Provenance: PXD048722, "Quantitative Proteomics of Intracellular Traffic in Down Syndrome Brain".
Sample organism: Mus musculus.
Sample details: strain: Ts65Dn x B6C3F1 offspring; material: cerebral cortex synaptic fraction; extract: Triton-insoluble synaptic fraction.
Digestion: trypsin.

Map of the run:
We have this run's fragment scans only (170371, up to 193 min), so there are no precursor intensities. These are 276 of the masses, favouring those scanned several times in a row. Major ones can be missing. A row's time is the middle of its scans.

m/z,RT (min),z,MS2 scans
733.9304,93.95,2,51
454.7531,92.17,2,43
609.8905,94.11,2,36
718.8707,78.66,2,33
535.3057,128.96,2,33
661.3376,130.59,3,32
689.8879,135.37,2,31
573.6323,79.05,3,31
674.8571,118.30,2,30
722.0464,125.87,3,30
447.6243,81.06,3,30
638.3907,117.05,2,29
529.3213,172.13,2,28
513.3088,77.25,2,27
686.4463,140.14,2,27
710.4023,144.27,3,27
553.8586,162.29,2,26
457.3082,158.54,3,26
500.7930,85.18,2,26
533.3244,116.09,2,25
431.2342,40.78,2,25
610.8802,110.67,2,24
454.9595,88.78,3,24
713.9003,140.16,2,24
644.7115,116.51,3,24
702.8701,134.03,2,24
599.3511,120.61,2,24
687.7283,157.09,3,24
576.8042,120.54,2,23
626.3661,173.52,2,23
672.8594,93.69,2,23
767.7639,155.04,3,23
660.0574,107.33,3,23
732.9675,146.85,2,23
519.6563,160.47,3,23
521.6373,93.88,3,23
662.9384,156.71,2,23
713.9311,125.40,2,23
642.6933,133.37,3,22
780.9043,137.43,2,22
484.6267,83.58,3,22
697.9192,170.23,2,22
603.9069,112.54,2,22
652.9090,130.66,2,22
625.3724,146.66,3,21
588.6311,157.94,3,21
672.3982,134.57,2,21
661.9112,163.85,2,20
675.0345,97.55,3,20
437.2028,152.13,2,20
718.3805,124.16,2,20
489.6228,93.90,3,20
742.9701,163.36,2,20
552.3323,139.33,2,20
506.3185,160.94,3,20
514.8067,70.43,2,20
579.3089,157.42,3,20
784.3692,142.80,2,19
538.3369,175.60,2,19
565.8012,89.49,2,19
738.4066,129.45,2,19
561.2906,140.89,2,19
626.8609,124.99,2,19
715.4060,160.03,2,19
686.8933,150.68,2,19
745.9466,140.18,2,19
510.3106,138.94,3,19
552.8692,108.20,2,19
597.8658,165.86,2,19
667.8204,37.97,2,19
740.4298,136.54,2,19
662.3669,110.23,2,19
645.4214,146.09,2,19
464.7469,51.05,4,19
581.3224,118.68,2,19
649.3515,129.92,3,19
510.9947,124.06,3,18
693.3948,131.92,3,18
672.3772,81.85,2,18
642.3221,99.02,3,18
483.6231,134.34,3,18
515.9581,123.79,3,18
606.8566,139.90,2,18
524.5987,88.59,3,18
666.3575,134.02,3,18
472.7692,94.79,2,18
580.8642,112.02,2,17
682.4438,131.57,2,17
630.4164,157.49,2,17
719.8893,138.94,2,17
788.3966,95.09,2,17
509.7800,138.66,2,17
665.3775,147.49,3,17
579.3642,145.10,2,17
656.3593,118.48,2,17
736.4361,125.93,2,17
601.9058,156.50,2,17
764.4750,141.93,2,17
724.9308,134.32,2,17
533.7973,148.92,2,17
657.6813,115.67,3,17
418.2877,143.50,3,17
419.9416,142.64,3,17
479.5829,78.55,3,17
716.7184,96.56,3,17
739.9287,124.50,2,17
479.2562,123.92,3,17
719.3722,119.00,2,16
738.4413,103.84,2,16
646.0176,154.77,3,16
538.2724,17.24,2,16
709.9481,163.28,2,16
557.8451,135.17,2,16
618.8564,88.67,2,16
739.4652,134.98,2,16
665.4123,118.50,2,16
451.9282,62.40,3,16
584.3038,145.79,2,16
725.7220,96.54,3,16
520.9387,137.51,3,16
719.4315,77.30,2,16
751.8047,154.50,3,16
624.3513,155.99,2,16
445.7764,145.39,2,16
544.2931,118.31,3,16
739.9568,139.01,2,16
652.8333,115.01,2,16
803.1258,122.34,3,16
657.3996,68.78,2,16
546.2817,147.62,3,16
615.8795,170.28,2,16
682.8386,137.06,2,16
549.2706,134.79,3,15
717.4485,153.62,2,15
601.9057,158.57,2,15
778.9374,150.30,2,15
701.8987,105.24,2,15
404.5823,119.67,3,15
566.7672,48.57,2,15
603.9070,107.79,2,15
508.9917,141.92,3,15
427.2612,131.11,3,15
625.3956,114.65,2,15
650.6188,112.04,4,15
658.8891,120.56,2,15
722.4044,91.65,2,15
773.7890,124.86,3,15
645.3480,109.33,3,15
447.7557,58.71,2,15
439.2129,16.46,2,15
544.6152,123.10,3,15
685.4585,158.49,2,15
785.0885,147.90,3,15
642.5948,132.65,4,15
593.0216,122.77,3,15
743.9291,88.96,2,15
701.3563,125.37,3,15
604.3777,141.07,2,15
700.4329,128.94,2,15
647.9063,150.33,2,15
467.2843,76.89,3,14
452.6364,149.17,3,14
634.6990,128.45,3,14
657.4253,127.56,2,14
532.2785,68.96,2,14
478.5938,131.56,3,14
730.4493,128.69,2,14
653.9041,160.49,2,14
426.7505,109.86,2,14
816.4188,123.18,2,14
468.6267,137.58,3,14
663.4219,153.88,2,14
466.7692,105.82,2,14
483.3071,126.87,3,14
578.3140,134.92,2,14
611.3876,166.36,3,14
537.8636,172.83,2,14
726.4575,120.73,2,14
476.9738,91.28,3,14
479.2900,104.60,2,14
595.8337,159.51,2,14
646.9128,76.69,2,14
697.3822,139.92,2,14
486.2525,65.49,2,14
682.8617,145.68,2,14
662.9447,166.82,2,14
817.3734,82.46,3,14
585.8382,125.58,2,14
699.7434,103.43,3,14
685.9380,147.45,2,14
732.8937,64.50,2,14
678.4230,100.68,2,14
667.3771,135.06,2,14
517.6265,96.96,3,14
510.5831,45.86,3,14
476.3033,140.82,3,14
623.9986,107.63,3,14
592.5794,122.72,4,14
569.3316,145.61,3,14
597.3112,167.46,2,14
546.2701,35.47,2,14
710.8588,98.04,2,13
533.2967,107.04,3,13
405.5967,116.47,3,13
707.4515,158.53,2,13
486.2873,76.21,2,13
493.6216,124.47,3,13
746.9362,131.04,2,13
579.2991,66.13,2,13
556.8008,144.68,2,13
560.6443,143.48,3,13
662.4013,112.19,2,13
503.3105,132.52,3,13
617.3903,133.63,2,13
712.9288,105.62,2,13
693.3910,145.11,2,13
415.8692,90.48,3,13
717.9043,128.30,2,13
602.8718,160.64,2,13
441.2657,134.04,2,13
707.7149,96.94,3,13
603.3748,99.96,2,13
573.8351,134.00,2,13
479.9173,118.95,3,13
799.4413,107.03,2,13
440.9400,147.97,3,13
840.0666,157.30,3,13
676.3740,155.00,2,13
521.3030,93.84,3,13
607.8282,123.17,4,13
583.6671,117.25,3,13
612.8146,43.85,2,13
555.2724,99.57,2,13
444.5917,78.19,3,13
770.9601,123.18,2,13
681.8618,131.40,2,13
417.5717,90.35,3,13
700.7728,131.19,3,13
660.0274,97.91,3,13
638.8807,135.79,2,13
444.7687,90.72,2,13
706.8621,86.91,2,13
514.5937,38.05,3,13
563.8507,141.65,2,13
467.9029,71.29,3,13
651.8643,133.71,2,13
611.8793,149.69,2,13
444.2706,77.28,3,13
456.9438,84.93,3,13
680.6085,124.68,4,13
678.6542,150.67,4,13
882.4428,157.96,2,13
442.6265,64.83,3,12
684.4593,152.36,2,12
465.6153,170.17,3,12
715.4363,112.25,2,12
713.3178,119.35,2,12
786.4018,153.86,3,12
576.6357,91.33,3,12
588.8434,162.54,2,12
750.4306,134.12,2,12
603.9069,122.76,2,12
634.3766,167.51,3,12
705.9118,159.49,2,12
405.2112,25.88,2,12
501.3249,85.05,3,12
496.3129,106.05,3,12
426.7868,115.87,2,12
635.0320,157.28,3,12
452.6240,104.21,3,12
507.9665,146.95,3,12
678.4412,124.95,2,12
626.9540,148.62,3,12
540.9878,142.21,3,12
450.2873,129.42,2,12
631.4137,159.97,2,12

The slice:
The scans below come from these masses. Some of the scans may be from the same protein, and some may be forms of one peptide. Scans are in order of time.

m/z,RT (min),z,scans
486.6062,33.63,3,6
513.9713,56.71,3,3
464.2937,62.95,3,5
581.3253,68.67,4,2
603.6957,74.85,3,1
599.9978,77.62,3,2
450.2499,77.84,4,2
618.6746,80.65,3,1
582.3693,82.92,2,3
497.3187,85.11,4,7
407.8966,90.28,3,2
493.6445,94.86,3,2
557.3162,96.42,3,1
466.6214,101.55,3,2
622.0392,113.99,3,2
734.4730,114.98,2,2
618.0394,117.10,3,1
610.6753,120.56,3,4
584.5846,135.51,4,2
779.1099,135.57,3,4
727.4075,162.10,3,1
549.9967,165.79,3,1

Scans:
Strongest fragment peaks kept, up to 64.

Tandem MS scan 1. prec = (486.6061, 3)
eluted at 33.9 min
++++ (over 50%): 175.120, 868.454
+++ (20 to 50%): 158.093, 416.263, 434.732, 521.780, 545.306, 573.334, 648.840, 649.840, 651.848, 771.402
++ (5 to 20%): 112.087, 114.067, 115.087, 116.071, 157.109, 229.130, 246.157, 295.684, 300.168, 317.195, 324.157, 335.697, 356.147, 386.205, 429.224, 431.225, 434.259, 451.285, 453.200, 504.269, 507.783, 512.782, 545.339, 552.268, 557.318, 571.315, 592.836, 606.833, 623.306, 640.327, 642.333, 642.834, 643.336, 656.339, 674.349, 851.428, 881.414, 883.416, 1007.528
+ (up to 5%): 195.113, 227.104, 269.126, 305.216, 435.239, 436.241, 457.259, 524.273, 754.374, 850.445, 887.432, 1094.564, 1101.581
Assignments: y1 +R 175.12, y2 +A 246.16, y3 +A 317.20, y4 +V 416.26, y5 +E 545.31, y6 +E 674.35, y7 +P 771.40, y7++ 386.21, y8 +P 868.45, y8++ 434.73, y9++ +R 512.78, b1 +(tmtpro)-E 434.26, b2++ +R 295.68, b5++ +PPE 457.26, b6++ +E 521.78, b7++ +V 571.32, b8++ +A 606.83, y1-H2O 157.11, y1-NH3 158.09, y2-NH3 229.13, y3-NH3 300.17, y6-H2O 656.34, y7-NH3 754.37, y8-H2O 850.45, y8-NH3 851.43, y9-NH3 1007.53, y9-NH3++ 504.27, b2-NH3 573.33, b3-NH3++ 335.70, internal PP 195.11, internal PE 227.10, internal PPE 324.16, internal PEE 356.15, internal PPEE 453.20, internal PPEEV 552.27, internal PPEEVA 623.31, R-NH3 immonium 112.09, tag ion 305.22
Best hit: (tmtpro)-ERPPEEVAAR [confident, 99%]

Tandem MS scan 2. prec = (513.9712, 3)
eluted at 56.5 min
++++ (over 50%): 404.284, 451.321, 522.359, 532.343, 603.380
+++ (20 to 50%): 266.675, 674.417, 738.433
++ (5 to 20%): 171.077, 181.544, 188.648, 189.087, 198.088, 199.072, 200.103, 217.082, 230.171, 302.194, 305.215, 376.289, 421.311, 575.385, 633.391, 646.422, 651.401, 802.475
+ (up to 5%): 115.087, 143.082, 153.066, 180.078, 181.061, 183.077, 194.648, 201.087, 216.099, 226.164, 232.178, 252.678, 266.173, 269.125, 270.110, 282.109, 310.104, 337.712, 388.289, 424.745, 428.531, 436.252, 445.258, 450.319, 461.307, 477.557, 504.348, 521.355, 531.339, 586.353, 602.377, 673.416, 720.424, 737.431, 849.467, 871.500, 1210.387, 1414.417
Assignments: y1 +K(tmtpro) 451.32, y1++ 226.16, y2 +A 522.36, y3 +E 651.40, y4 +S 738.43, b1 +(tmtpro)-V 404.28, b2 +Q 532.34, b3 +A 603.38, b4 +A 674.42, b5 +Q 802.48, y3-H2O 633.39, y4-H2O 720.42, y5-NH3 849.47, y5-H2O++ 424.75, b3-NH3 586.35, b6-H2O 871.50, a1 376.29, a2 504.35, a3 575.39, a4 646.42, internal AA-CO 115.09, internal AA 143.08, internal EA-H2O 183.08, internal SE-CO 189.09, internal QS-H2O 198.09, internal SE-H2O 199.07, internal QA 200.10, internal EA 201.09, internal QS 216.10, internal SE 217.08, tag ion 305.22
Best hit: (tmtpro)-VQAAQSEAK(tmtpro) [confident, 99%]

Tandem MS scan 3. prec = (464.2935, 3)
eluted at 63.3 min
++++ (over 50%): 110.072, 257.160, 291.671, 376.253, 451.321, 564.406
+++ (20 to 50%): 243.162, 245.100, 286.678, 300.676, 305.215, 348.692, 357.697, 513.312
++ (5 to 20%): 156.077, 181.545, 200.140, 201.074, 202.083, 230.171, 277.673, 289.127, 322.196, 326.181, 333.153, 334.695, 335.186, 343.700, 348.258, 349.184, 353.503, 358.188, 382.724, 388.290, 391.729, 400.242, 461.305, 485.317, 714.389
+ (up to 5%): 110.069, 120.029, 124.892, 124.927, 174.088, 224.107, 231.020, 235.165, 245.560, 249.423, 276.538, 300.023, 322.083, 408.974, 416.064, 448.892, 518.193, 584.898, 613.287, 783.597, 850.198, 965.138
Assignments: y1 +K(tmtpro) 451.32, y2 +L 564.41, b1 +(tmtpro)-A 376.25, b2 +H 513.31, b2++ 257.16, b3++ +S 300.68, b4 +N 714.39, b4++ 357.70, b3-H2O++ 291.67, b4-H2O++ 348.69, b4-NH3++ 349.18, a1 348.26, a2 485.32, internal SN-CO 174.09, internal SN 202.08, H immonium 110.07, tag ion 305.22
Best hit: (tmtpro)-AHSNILK(tmtpro) [confident, 98%]

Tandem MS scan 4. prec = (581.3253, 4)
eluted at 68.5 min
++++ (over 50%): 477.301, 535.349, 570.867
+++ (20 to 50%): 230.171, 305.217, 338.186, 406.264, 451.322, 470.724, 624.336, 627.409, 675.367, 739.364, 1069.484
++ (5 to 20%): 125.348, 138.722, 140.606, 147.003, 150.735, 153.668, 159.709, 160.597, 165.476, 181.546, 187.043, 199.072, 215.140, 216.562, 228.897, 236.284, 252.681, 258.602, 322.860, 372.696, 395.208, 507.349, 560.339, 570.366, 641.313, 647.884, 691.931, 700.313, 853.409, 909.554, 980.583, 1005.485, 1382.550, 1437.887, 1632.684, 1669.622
Assignments: y1 +K(tmtpro) 451.32, y4++ +GEK(tmtpro) 535.35, y5++ +A 570.87, y6++ +I 627.41, y7++ +E 691.93, b1 +(tmtpro)-T 406.26, b2 +A 477.30, b3 +M(ox) 624.34, b4 +D 739.36, b5 +N 853.41, b7 +SE 1069.48, b3-CH4SO 560.34, b4-CH4SO 675.37, b7-CH4SO 1005.49, tag ion 305.22
Best hit: (tmtpro)-TAM(ox)DNSEIAGEK(tmtpro)K(tmtpro) [confident, 99%]

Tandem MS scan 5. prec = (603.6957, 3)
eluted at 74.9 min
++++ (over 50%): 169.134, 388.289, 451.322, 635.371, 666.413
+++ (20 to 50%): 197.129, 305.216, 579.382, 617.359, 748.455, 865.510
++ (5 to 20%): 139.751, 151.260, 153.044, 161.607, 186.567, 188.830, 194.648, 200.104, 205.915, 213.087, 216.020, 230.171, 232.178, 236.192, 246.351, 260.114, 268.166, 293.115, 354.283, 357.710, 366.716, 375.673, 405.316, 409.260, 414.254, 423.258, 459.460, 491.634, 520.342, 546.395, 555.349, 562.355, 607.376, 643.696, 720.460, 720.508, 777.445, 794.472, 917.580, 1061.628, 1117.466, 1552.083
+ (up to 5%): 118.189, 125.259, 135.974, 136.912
Assignments: y1 +K(tmtpro) 451.32, y2 +Q 579.38, y3 +S 666.41, y4 +Q 794.47, y5 +A 865.51, y7 +PV 1061.63, b3 +DSK(tmtpro) 635.37, b4 +L 748.46, b5++ +P 423.26, y2-NH3 562.36, y4-NH3 777.45, b3-H2O 617.36, b5-H2O++ 414.25, a3 607.38, a4 720.46, internal PV-CO 169.13, internal PV 197.13, internal AQ 200.10, internal PVA 268.17, internal SK(tmtpro) 520.34, internal K(tmtpro)L 546.40, tag ion 305.22
Best hit: DSK(tmtpro)LPVAQSQK(tmtpro) [confident, 99%]

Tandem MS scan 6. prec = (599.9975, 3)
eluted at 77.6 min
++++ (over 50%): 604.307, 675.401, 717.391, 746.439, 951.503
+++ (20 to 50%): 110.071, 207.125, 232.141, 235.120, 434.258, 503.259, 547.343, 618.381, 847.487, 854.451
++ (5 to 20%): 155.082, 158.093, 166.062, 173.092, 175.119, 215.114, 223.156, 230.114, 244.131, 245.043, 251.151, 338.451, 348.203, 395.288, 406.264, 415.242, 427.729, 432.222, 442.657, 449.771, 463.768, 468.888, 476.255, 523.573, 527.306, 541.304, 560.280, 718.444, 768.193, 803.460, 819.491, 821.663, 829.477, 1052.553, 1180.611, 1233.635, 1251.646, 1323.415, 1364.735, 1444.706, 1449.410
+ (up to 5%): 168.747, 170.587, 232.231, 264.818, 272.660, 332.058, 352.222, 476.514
Assignments: y1 +R 175.12, y2 +G 232.14, y4 +AE 432.22, y5 +A 503.26, y6 +T 604.31, y7 +I 717.39, y8 +H 854.45, y8++ 427.73, y9 +P 951.50, y9++ 476.26, y10 +T 1052.55, y12 +GA 1180.61, y13 +A 1251.65, y14 +I 1364.74, b1 +(tmtpro)-E 434.26, b2 +I 547.34, b3 +A 618.38, b4 +G 675.40, b5 +A 746.44, b6 +T 847.49, b8++ +PH 541.30, y1-NH3 158.09, y2-NH3 215.11, y13-H2O 1233.64, b6-H2O 829.48, a1 406.26, a5 718.44, a6 819.49, internal AT-H2O 155.08, internal AT 173.09, internal PH-CO 207.13, internal HI-CO 223.16, internal GAT 230.11, internal PH 235.12, internal TAA 244.13, internal HI 251.15, internal PHI 348.20, H immonium 110.07
Best hit: (tmtpro)-EIAGATPHITAAEGR [confident, 99%]

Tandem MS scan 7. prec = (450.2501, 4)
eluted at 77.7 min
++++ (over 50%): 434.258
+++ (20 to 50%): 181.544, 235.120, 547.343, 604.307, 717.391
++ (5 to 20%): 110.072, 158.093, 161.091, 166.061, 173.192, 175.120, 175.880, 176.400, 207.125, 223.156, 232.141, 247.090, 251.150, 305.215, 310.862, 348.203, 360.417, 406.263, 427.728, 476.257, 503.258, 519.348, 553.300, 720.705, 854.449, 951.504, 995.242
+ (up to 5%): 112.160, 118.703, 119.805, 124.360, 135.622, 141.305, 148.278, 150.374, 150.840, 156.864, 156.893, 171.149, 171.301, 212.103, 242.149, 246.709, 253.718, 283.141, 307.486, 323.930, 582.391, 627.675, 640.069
Same neutral mass as scan 6, in a different charge state and at about the same time. The peaks in common include scan 6's y2, y5, y6, y7, y8, y8++, y9 and y9++.
Assignments: y1 +R 175.12, y2 +G 232.14, y5 +AAE 503.26, y6 +T 604.31, y7 +I 717.39, y8 +H 854.45, y8++ 427.73, y9 +P 951.50, y9++ 476.26, b1 +(tmtpro)-E 434.26, b2 +I 547.34, y1-NH3 158.09, a1 406.26, a2 519.35, internal PH-CO 207.13, internal HI-CO 223.16, internal PH 235.12, internal IAG 242.15, internal HI 251.15, internal PHI 348.20, H immonium 110.07, tag ion 305.22
Best hit: (tmtpro)-EIAGATPHITAAEGR [confident, 99%]

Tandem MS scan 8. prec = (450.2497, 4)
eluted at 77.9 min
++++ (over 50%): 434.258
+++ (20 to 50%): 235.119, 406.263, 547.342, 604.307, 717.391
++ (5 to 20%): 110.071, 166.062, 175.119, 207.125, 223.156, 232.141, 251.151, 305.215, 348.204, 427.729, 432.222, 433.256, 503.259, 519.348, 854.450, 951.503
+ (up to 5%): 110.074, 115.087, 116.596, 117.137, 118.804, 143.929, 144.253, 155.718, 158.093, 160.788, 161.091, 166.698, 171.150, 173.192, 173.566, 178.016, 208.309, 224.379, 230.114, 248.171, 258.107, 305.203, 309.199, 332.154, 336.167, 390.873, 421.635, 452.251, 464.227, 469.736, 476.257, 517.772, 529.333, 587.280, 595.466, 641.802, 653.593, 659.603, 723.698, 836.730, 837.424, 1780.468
The same neutral mass as scan 6, at another charge and at about the same time. Shared peaks include that scan's y4, y5, y6, y7, y8, y8++, y9 and y9++.
Assignments: y1 +R 175.12, y2 +G 232.14, y4 +AE 432.22, y5 +A 503.26, y6 +T 604.31, y7 +I 717.39, y8 +H 854.45, y8++ 427.73, y9 +P 951.50, y9++ 476.26, b1 +(tmtpro)-E 434.26, b2 +I 547.34, y1-NH3 158.09, y6-NH3 587.28, y8-NH3 837.42, y10-H2O++ 517.77, b2-H2O 529.33, a1 406.26, a2 519.35, internal PH-CO 207.13, internal HI-CO 223.16, internal GAT 230.11, internal PH 235.12, internal HI 251.15, internal AEG 258.11, internal TPH 336.17, internal PHI 348.20, H immonium 110.07, tag ion 305.22
Best hit: (tmtpro)-EIAGATPHITAAEGR [confident, 99%]

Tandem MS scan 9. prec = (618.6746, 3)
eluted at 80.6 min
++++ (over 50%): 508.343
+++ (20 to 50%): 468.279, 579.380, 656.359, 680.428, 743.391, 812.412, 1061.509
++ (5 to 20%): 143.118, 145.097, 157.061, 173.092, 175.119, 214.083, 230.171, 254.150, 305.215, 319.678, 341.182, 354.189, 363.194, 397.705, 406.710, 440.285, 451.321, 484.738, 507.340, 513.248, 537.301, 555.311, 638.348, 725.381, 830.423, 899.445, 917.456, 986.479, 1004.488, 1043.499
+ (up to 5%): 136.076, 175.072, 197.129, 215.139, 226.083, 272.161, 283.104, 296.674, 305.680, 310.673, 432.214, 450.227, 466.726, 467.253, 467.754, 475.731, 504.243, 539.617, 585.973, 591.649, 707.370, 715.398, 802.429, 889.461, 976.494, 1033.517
Assignments: y1 +K(tmtpro) 451.32, y2 +G 508.34, y3 +A 579.38, y4 +T 680.43, b1 +(tmtpro)-Y 468.28, b2 +S 555.31, b3 +T 656.36, b4 +S 743.39, b5 +S 830.42, b6 +S 917.46, b7 +S 1004.49, b8 +G 1061.51, b2-H2O 537.30, b3-H2O 638.35, b4-H2O 725.38, b5-H2O 812.41, b6-H2O 899.45, b7-H2O 986.48, b8-H2O 1043.50, a1 440.29, a4 715.40, a5 802.43, a6 889.46, a7 976.49, a8 1033.52, internal TA-CO 145.10, internal SS-H2O 157.06, internal TA 173.09, internal SS 175.07, internal LT-H2O 197.13, internal LT 215.14, internal GLT-H2O 254.15, internal GLT 272.16, Y immonium 136.08, tag ion 305.22
Best hit: (tmtpro)-YSTSSSSGLTAGK(tmtpro) [confident, 99%]

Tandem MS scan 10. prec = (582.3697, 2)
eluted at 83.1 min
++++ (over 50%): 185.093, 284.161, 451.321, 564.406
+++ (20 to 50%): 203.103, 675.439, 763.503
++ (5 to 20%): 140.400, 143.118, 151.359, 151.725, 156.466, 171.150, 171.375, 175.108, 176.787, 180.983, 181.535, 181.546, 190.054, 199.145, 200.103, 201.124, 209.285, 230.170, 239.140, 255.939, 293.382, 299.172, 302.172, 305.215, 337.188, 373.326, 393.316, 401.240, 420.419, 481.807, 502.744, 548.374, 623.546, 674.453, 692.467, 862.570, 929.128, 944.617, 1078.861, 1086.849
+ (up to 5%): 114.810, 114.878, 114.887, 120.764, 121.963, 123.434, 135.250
Assignments: y1 +K(tmtpro) 451.32, y2 +L 564.41, y3 +Q 692.47, y4 +A 763.50, y5 +V 862.57, b2 +TT 203.10, b3 +V 302.17, b4 +V 401.24, y3-H2O 674.45, y3-NH3 675.44, y6-NH3 944.62, b2-H2O 185.09, b3-H2O 284.16, a2 175.11, internal VV-CO 171.15, internal VV 199.15, internal AQ 200.10, internal TV 201.12, internal VAQ 299.17, tag ion 305.22
Best hit: TTVVAQLK(tmtpro) [confident, 99%]

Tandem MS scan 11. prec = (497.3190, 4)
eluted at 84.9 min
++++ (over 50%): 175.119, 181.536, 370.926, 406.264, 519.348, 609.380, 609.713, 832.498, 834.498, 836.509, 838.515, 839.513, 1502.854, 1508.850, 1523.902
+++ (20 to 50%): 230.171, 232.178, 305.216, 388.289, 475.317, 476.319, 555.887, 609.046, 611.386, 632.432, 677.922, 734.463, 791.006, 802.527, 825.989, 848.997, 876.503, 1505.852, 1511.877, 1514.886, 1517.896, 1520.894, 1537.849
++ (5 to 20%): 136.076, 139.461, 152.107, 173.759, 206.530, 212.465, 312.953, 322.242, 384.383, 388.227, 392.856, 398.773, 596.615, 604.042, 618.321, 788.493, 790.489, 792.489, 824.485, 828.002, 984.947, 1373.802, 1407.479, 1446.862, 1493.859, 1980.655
Assignments: y1 +R 175.12, y4++ +AK(tmtpro)K(tmtpro) 555.89, y4+++ 370.93, y6++ +ED 677.92, y7++ +I 734.46, y8++ +I 791.01, b1 +(tmtpro)-T 406.26, b2 +I 519.35, b3 +I 632.43, b5 +ED 876.50, tag ion 305.22
Best hit: (tmtpro)-TIIEDAK(tmtpro)K(tmtpro)R [confident, 98%]

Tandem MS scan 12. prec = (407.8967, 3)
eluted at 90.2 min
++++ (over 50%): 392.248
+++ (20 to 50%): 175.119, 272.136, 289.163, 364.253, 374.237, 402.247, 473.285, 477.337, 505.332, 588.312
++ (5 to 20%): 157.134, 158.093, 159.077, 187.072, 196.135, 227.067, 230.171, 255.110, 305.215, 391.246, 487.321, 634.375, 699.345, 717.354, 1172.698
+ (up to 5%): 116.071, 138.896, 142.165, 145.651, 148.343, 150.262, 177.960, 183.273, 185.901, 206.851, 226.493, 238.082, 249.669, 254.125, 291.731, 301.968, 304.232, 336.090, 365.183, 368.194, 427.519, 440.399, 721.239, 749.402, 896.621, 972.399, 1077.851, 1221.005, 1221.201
Assignments: y1 +R 175.12, y2 +N 289.16, y3 +L 402.25, y4 +A 473.29, y5 +D 588.31, y6 +E 717.35, b1 +(tmtpro)-S 392.25, b2 +L 505.33, b3 +E 634.38, b4 +D 749.40, y1-NH3 158.09, y2-NH3 272.14, y6-H2O 699.35, b2-H2O 487.32, a1 364.25, a2 477.34, internal DA-CO 159.08, internal DA 187.07, tag ion 305.22
Best hit: (tmtpro)-SLEDALNR [confident, 99%]

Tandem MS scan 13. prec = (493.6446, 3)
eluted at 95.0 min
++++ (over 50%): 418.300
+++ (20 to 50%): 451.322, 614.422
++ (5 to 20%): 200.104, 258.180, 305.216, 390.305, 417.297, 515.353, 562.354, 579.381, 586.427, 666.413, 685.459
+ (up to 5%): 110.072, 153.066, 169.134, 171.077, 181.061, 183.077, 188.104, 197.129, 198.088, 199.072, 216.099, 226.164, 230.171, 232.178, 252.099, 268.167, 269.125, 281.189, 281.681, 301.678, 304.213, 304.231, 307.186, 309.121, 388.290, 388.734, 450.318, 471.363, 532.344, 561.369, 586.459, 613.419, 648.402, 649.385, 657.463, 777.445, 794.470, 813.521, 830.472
Compared with scan 5, this peptide measures about 330.15 Da lighter. Recurring here: scan 5's y1, y2, y3 and y4. Moved by the same mass: that scan's b4 to 418.30 (b1 here).
Assignments: y1 +K(tmtpro) 451.32, y1++ 226.16, y2 +Q 579.38, y3 +S 666.41, y4 +Q 794.47, b1 +(tmtpro)-L 418.30, b2 +P 515.35, b3 +V 614.42, b4 +A 685.46, b5 +Q 813.52, y2-H2O 561.37, y2-NH3 562.35, y2-NH3++ 281.68, y3-H2O 648.40, y3-NH3 649.39, y4-NH3 777.45, y4-H2O++ 388.73, a1 390.31, a3 586.43, a4 657.46, internal PV-CO 169.13, internal QS-CO 188.10, internal PV 197.13, internal QS-H2O 198.09, internal AQ 200.10, internal QS 216.10, internal PVA 268.17, tag ion 305.22
Best hit: (tmtpro)-LPVAQSQK(tmtpro) [confident, 99%]

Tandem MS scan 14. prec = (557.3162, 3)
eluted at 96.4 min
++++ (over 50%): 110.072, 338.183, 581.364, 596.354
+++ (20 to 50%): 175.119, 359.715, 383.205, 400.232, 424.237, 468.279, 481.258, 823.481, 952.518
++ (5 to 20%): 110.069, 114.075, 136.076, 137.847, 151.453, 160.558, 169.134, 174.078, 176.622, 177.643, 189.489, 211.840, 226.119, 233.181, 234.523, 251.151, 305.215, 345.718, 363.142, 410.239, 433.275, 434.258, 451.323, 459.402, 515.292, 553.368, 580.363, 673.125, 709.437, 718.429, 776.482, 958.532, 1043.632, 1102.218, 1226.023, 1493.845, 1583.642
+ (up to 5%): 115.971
Assignments: y1 +R 175.12, y3 +PQ 400.23, y5 +PV 596.35, y6 +L 709.44, y7 +N 823.48, y8 +E 952.52, b1 +(tmtpro)-Y 468.28, b2 +L 581.36, b3 +H 718.43, b3++ 359.72, b4++ +E 424.24, b5++ +N 481.26, y3-NH3 383.21, a2 553.37, internal PQ 226.12, internal LH 251.15, H immonium 110.07, Y immonium 136.08, tag ion 305.22
Best hit: (tmtpro)-YLHENLPVPQR [confident, 99%]

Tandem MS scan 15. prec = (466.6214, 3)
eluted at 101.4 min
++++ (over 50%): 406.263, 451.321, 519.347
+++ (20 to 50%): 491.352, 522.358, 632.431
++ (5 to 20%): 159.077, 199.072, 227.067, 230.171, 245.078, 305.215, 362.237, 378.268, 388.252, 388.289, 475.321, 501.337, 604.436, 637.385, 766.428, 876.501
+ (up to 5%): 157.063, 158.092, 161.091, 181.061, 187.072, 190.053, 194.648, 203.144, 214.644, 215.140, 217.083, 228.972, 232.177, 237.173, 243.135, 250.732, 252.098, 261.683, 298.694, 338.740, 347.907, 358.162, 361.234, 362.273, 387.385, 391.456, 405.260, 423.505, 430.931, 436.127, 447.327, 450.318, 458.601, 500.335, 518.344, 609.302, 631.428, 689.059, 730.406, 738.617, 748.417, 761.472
Relative to scan 11, the neutral mass is about 588.40 Da lighter. Shared peaks include scan 11's b1, b2, b3 and b5. Moved by the same mass, divided by the ion's charge: scan 11's y4++ to 261.68 (y2++ here).
Assignments: y1 +K(tmtpro) 451.32, y2 +A 522.36, y2++ 261.68, y3 +D 637.39, y4 +E 766.43, b1 +(tmtpro)-T 406.26, b2 +I 519.35, b3 +I 632.43, b4 +E 761.47, b5 +D 876.50, y4-H2O 748.42, b2-H2O 501.34, a1 378.27, a2 491.35, a3 604.44, internal DA-CO 159.08, internal DA 187.07, internal IE-CO 215.14, internal ED-CO 217.08, internal ED-H2O 227.07, internal IE 243.14, internal ED 245.08, internal IED 358.16, tag ion 305.22
Best hit: (tmtpro)-TIIEDAK(tmtpro) [confident, 99%]

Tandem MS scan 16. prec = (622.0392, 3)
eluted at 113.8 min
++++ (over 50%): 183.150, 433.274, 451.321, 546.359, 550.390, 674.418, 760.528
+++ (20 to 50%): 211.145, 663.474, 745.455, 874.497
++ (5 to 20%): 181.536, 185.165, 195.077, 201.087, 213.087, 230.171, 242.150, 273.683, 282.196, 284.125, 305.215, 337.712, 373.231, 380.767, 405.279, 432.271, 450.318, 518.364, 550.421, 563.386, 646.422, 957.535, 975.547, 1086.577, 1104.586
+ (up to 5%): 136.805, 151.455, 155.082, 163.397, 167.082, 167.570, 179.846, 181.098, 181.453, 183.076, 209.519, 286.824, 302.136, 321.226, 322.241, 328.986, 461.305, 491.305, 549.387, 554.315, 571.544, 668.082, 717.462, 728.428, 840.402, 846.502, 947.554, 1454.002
Assignments: y1 +K(tmtpro) 451.32, y2 +V 550.39, y3 +I 663.47, y4 +P 760.53, y4++ 380.77, b1 +(tmtpro)-Q 433.27, b2 +L 546.36, b3 +Q 674.42, b4 +A 745.46, b5 +E 874.50, b6 +T 975.55, b7 +E 1104.59, b4-NH3 728.43, b6-H2O 957.54, b7-H2O 1086.58, a1 405.28, a2 518.36, a3 646.42, a4 717.46, a5 846.50, a6 947.55, internal AE-H2O 183.08, internal PI-CO 183.15, internal AE 201.09, internal PI 211.15, internal LQ 242.15, internal AET-H2O 284.13, internal AET 302.14, tag ion 305.22
Best hit: (tmtpro)-QLQAETEPIVK(tmtpro) [confident, 99%]

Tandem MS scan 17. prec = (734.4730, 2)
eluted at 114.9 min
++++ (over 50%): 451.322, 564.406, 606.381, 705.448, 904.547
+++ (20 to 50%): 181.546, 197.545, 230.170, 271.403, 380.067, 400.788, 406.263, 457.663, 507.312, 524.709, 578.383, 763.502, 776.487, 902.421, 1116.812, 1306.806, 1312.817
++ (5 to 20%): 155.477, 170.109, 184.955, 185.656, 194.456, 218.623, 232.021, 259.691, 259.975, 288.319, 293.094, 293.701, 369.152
Relative to scan 10, this peptide measures about 304.21 Da heavier. The peaks in common include scan 10's y1, y2 and y4. Shifted by that mass: scan 10's b2 to 507.31, b3 to 606.38, b4 to 705.45.
Assignments: y1 +K(tmtpro) 451.32, y2 +L 564.41, y4 +AQ 763.50, b1 +(tmtpro)-T 406.26, b2 +T 507.31, b3 +V 606.38, b4 +V 705.45, b5 +A 776.49, b6 +Q 904.55, a3 578.38
Best hit: (tmtpro)-TTVVAQLK(tmtpro) [confident, 99%]

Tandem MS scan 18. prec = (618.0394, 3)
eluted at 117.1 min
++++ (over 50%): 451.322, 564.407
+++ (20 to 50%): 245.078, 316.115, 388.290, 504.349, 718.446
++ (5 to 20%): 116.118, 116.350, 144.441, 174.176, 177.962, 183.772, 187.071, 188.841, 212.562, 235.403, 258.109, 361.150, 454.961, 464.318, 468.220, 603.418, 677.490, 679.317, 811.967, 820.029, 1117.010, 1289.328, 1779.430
Assignments: y1 +K(tmtpro) 451.32, y2 +L 564.41, y3 +L 677.49, b2 +K(tmtpro)A 504.35, b3 +V 603.42, b4 +D 718.45, internal AD 187.07, internal DE 245.08, internal AAD 258.11, internal DEA 316.12
Best hit: K(tmtpro)AVDEAADALLK(tmtpro) [probable, 95%]

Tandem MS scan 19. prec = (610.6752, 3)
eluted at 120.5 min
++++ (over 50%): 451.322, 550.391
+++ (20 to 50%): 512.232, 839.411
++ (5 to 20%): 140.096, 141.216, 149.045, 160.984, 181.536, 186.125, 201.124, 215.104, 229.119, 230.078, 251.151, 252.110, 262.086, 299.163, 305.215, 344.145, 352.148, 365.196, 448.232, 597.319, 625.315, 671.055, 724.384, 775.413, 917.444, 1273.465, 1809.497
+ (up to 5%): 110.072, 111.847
Assignments: y1 +K(tmtpro) 451.32, y2 +V 550.39, b2 +LH 251.15, b3 +N 365.20, b4 +M(ox) 512.23, b5 +I 625.32, b6 +V 724.38, b7 +D 839.41, b4-CH4SO 448.23, b7-CH4SO 775.41, a5 597.32, internal DL-CO 201.12, internal VD 215.10, internal DL 229.12, internal DN 230.08, internal HN 252.11, internal NM(ox) 262.09, internal DLD 344.15, H immonium 110.07, tag ion 305.22
Best hit: LHNM(ox)IVDLDNVVK(tmtpro) [confident, 99%]

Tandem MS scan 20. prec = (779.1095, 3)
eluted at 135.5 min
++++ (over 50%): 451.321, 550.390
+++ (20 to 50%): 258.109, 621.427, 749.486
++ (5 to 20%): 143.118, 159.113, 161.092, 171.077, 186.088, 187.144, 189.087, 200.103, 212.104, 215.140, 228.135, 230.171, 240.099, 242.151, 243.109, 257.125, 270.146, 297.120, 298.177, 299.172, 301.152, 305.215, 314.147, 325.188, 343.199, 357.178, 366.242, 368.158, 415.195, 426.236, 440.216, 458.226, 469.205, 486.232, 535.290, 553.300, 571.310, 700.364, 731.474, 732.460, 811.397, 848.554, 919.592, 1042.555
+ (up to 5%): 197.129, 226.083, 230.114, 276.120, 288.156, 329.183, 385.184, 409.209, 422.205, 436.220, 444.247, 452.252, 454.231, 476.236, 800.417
Assignments: y1 +K(tmtpro) 451.32, y2 +V 550.39, y3 +A 621.43, y4 +Q 749.49, y5 +V 848.55, y6 +A 919.59, b2 +TS 189.09, b3 +S 276.12, b5 +VT 476.24, y4-H2O 731.47, y4-NH3 732.46, b2-H2O 171.08, b3-H2O 258.11, b4-H2O 357.18, b5-H2O 458.23, b6-H2O 571.31, b8-H2O 800.42, a2 161.09, internal NA 186.09, internal TL-CO 187.14, internal TL-H2O 197.13, internal AQ 200.10, internal QT-H2O 212.10, internal TL 215.14, internal VQ 228.14, internal QT 230.11, internal LQ 242.15, internal QN 243.11, internal NAA 257.13, internal SVT-H2O 270.15, internal SVT 288.16, internal AVQ 299.17, internal TAQ 301.15, internal AQN 314.15, internal TLQ-H2O 325.19, internal TLQ 343.20, internal AQNA 385.18, internal TAQN 415.20, internal TLQT 444.25, tag ion 305.22
Best hit: TSSVTLQTITAQNAAVQAVK(tmtpro) [probable, 90%]

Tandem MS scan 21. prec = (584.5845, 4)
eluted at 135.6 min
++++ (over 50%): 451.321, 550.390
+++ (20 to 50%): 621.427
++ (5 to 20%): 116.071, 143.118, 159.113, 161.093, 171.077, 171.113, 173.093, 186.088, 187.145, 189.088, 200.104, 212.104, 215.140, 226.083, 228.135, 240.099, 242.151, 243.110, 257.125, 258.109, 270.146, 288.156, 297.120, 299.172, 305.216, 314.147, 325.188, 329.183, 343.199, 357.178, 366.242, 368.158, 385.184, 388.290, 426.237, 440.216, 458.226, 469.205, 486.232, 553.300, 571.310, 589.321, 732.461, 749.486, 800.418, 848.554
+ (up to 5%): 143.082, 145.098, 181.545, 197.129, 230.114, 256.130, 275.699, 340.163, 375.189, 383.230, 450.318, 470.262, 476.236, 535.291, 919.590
The same neutral mass as scan 20, in a different charge state and at about the same time. Shared peaks include that scan's b2, b5, y1, y2, y3, y4, y5 and y6.
Assignments: y1 +K(tmtpro) 451.32, y2 +V 550.39, y2++ 275.70, y3 +A 621.43, y4 +Q 749.49, y5 +V 848.55, y6 +A 919.59, b2 +TS 189.09, b4 +SV 375.19, b5 +T 476.24, b6 +L 589.32, y4-NH3 732.46, b2-H2O 171.08, b3-H2O 258.11, b4-H2O 357.18, b5-H2O 458.23, b6-H2O 571.31, b8-H2O 800.42, a2 161.09, internal AA 143.08, internal AV-CO 143.12, internal TA-CO 145.10, internal AV 171.11, internal TA 173.09, internal NA 186.09, internal TL-CO 187.15, internal TL-H2O 197.13, internal AQ 200.10, internal QT-H2O 212.10, internal TL 215.14, internal VQ 228.14, internal QT 230.11, internal LQ 242.15, internal QN 243.11, internal NAA 257.13, internal SVT-H2O 270.15, internal SVT 288.16, internal AVQ 299.17, internal AQN 314.15, internal TLQ-H2O 325.19, internal TLQ 343.20, internal AQNA 385.18, tag ion 305.22
Best hit: TSSVTLQTITAQNAAVQAVK(tmtpro) [confident, 99%]

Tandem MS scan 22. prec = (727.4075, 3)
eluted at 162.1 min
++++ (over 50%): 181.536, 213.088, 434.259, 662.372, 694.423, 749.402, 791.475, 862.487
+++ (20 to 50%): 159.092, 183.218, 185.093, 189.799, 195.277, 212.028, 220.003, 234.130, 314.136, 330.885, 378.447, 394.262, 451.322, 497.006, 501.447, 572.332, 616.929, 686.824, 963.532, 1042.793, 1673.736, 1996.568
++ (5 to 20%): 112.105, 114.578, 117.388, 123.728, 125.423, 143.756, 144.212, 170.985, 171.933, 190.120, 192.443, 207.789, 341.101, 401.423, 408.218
Assignments: y1 +K(tmtpro) 451.32, y3 +GW 694.42, y4 +P 791.48, b1 +(tmtpro)-E 434.26, b3 +LD 662.37, b4 +S 749.40, b5 +I 862.49, b6 +T 963.53, internal TPD 314.14, W immonium 159.09
Best hit: (tmtpro)-ELDSITPDITPGWK(tmtpro) [confident, 99%]

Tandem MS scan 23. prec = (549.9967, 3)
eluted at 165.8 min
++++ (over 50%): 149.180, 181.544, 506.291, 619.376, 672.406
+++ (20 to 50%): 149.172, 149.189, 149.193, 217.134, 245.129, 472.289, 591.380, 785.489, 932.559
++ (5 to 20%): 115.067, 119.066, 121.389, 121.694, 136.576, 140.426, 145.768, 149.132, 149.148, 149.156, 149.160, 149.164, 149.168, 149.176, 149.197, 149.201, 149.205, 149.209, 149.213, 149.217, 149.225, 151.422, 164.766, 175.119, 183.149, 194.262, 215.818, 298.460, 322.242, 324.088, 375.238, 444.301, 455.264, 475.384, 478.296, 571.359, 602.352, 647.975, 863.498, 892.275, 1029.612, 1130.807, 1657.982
Assignments: y1 +R 175.12, y3 +LS 375.24, y4 +P 472.29, y5 +V 571.36, y6 +T 672.41, y7 +I 785.49, y8 +F 932.56, y9 +P 1029.61, b2 +(tmtpro)-SN 506.29, b3 +I 619.38, b5 +PF 863.50, y4-NH3 455.26, b3-NH3 602.35, a2 478.30, a3 591.38, internal PF-CO 217.13, internal PF 245.13
Best hit: (tmtpro)-SNIPFITVPLSR [confident, 99%]

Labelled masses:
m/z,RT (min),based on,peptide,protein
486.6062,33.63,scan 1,(tmtpro)-ERPPEEVAAR,Immt
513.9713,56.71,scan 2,(tmtpro)-VQAAQSEAK(tmtpro),Immt
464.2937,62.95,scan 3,(tmtpro)-AHSNILK(tmtpro),Immt
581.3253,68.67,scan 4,(tmtpro)-TAM(ox)DNSEIAGEK(tmtpro)K(tmtpro),Immt
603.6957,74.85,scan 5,DSK(tmtpro)LPVAQSQK(tmtpro),Immt
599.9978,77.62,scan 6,(tmtpro)-EIAGATPHITAAEGR,Immt
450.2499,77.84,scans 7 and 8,(tmtpro)-EIAGATPHITAAEGR,Immt
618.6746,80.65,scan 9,(tmtpro)-YSTSSSSGLTAGK(tmtpro),Immt
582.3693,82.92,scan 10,TTVVAQLK(tmtpro),Eif3e
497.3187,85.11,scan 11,(tmtpro)-TIIEDAK(tmtpro)K(tmtpro)R,Immt
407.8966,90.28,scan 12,(tmtpro)-SLEDALNR,Immt
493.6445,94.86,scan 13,(tmtpro)-LPVAQSQK(tmtpro),Immt
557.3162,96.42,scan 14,(tmtpro)-YLHENLPVPQR,Aldh18a1
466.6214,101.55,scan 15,(tmtpro)-TIIEDAK(tmtpro),Immt
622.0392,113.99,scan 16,(tmtpro)-QLQAETEPIVK(tmtpro),Eif3e
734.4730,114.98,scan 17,(tmtpro)-TTVVAQLK(tmtpro),Eif3e
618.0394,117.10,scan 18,K(tmtpro)AVDEAADALLK(tmtpro),Immt
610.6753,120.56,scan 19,LHNM(ox)IVDLDNVVK(tmtpro),Immt
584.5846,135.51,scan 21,TSSVTLQTITAQNAAVQAVK(tmtpro),Immt
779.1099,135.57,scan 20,TSSVTLQTITAQNAAVQAVK(tmtpro),Immt
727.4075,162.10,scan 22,(tmtpro)-ELDSITPDITPGWK(tmtpro),Immt
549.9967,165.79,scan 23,(tmtpro)-SNIPFITVPLSR,Aldh18a1

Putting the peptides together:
- Scans 1, 2, 3, 4, 5, 6, 7, 8, 9, 11, 12, 13, 15, 18, 19, 20, 21 and 22: 15 peptides of MICOS complex subunit Mic60 (Immt, Q8CAQ8). These scans cover residues 33-45, 120-130, 195-204, 222-269, 285-296, 306-342, 344-352 and 371-384 of its 757 residues.
- Scans 10, 16 and 17: 2 peptides of Eukaryotic translation initiation factor 3 subunit E (Eif3e, P60229). These scans cover residues 75-93 of its 445 residues.
- Scans 14 and 23: 2 peptides of Delta-1-pyrroline-5-carboxylate synthase (Aldh18a1, Q9Z110). These scans cover residues 44-55 and 782-792 of its 795 residues.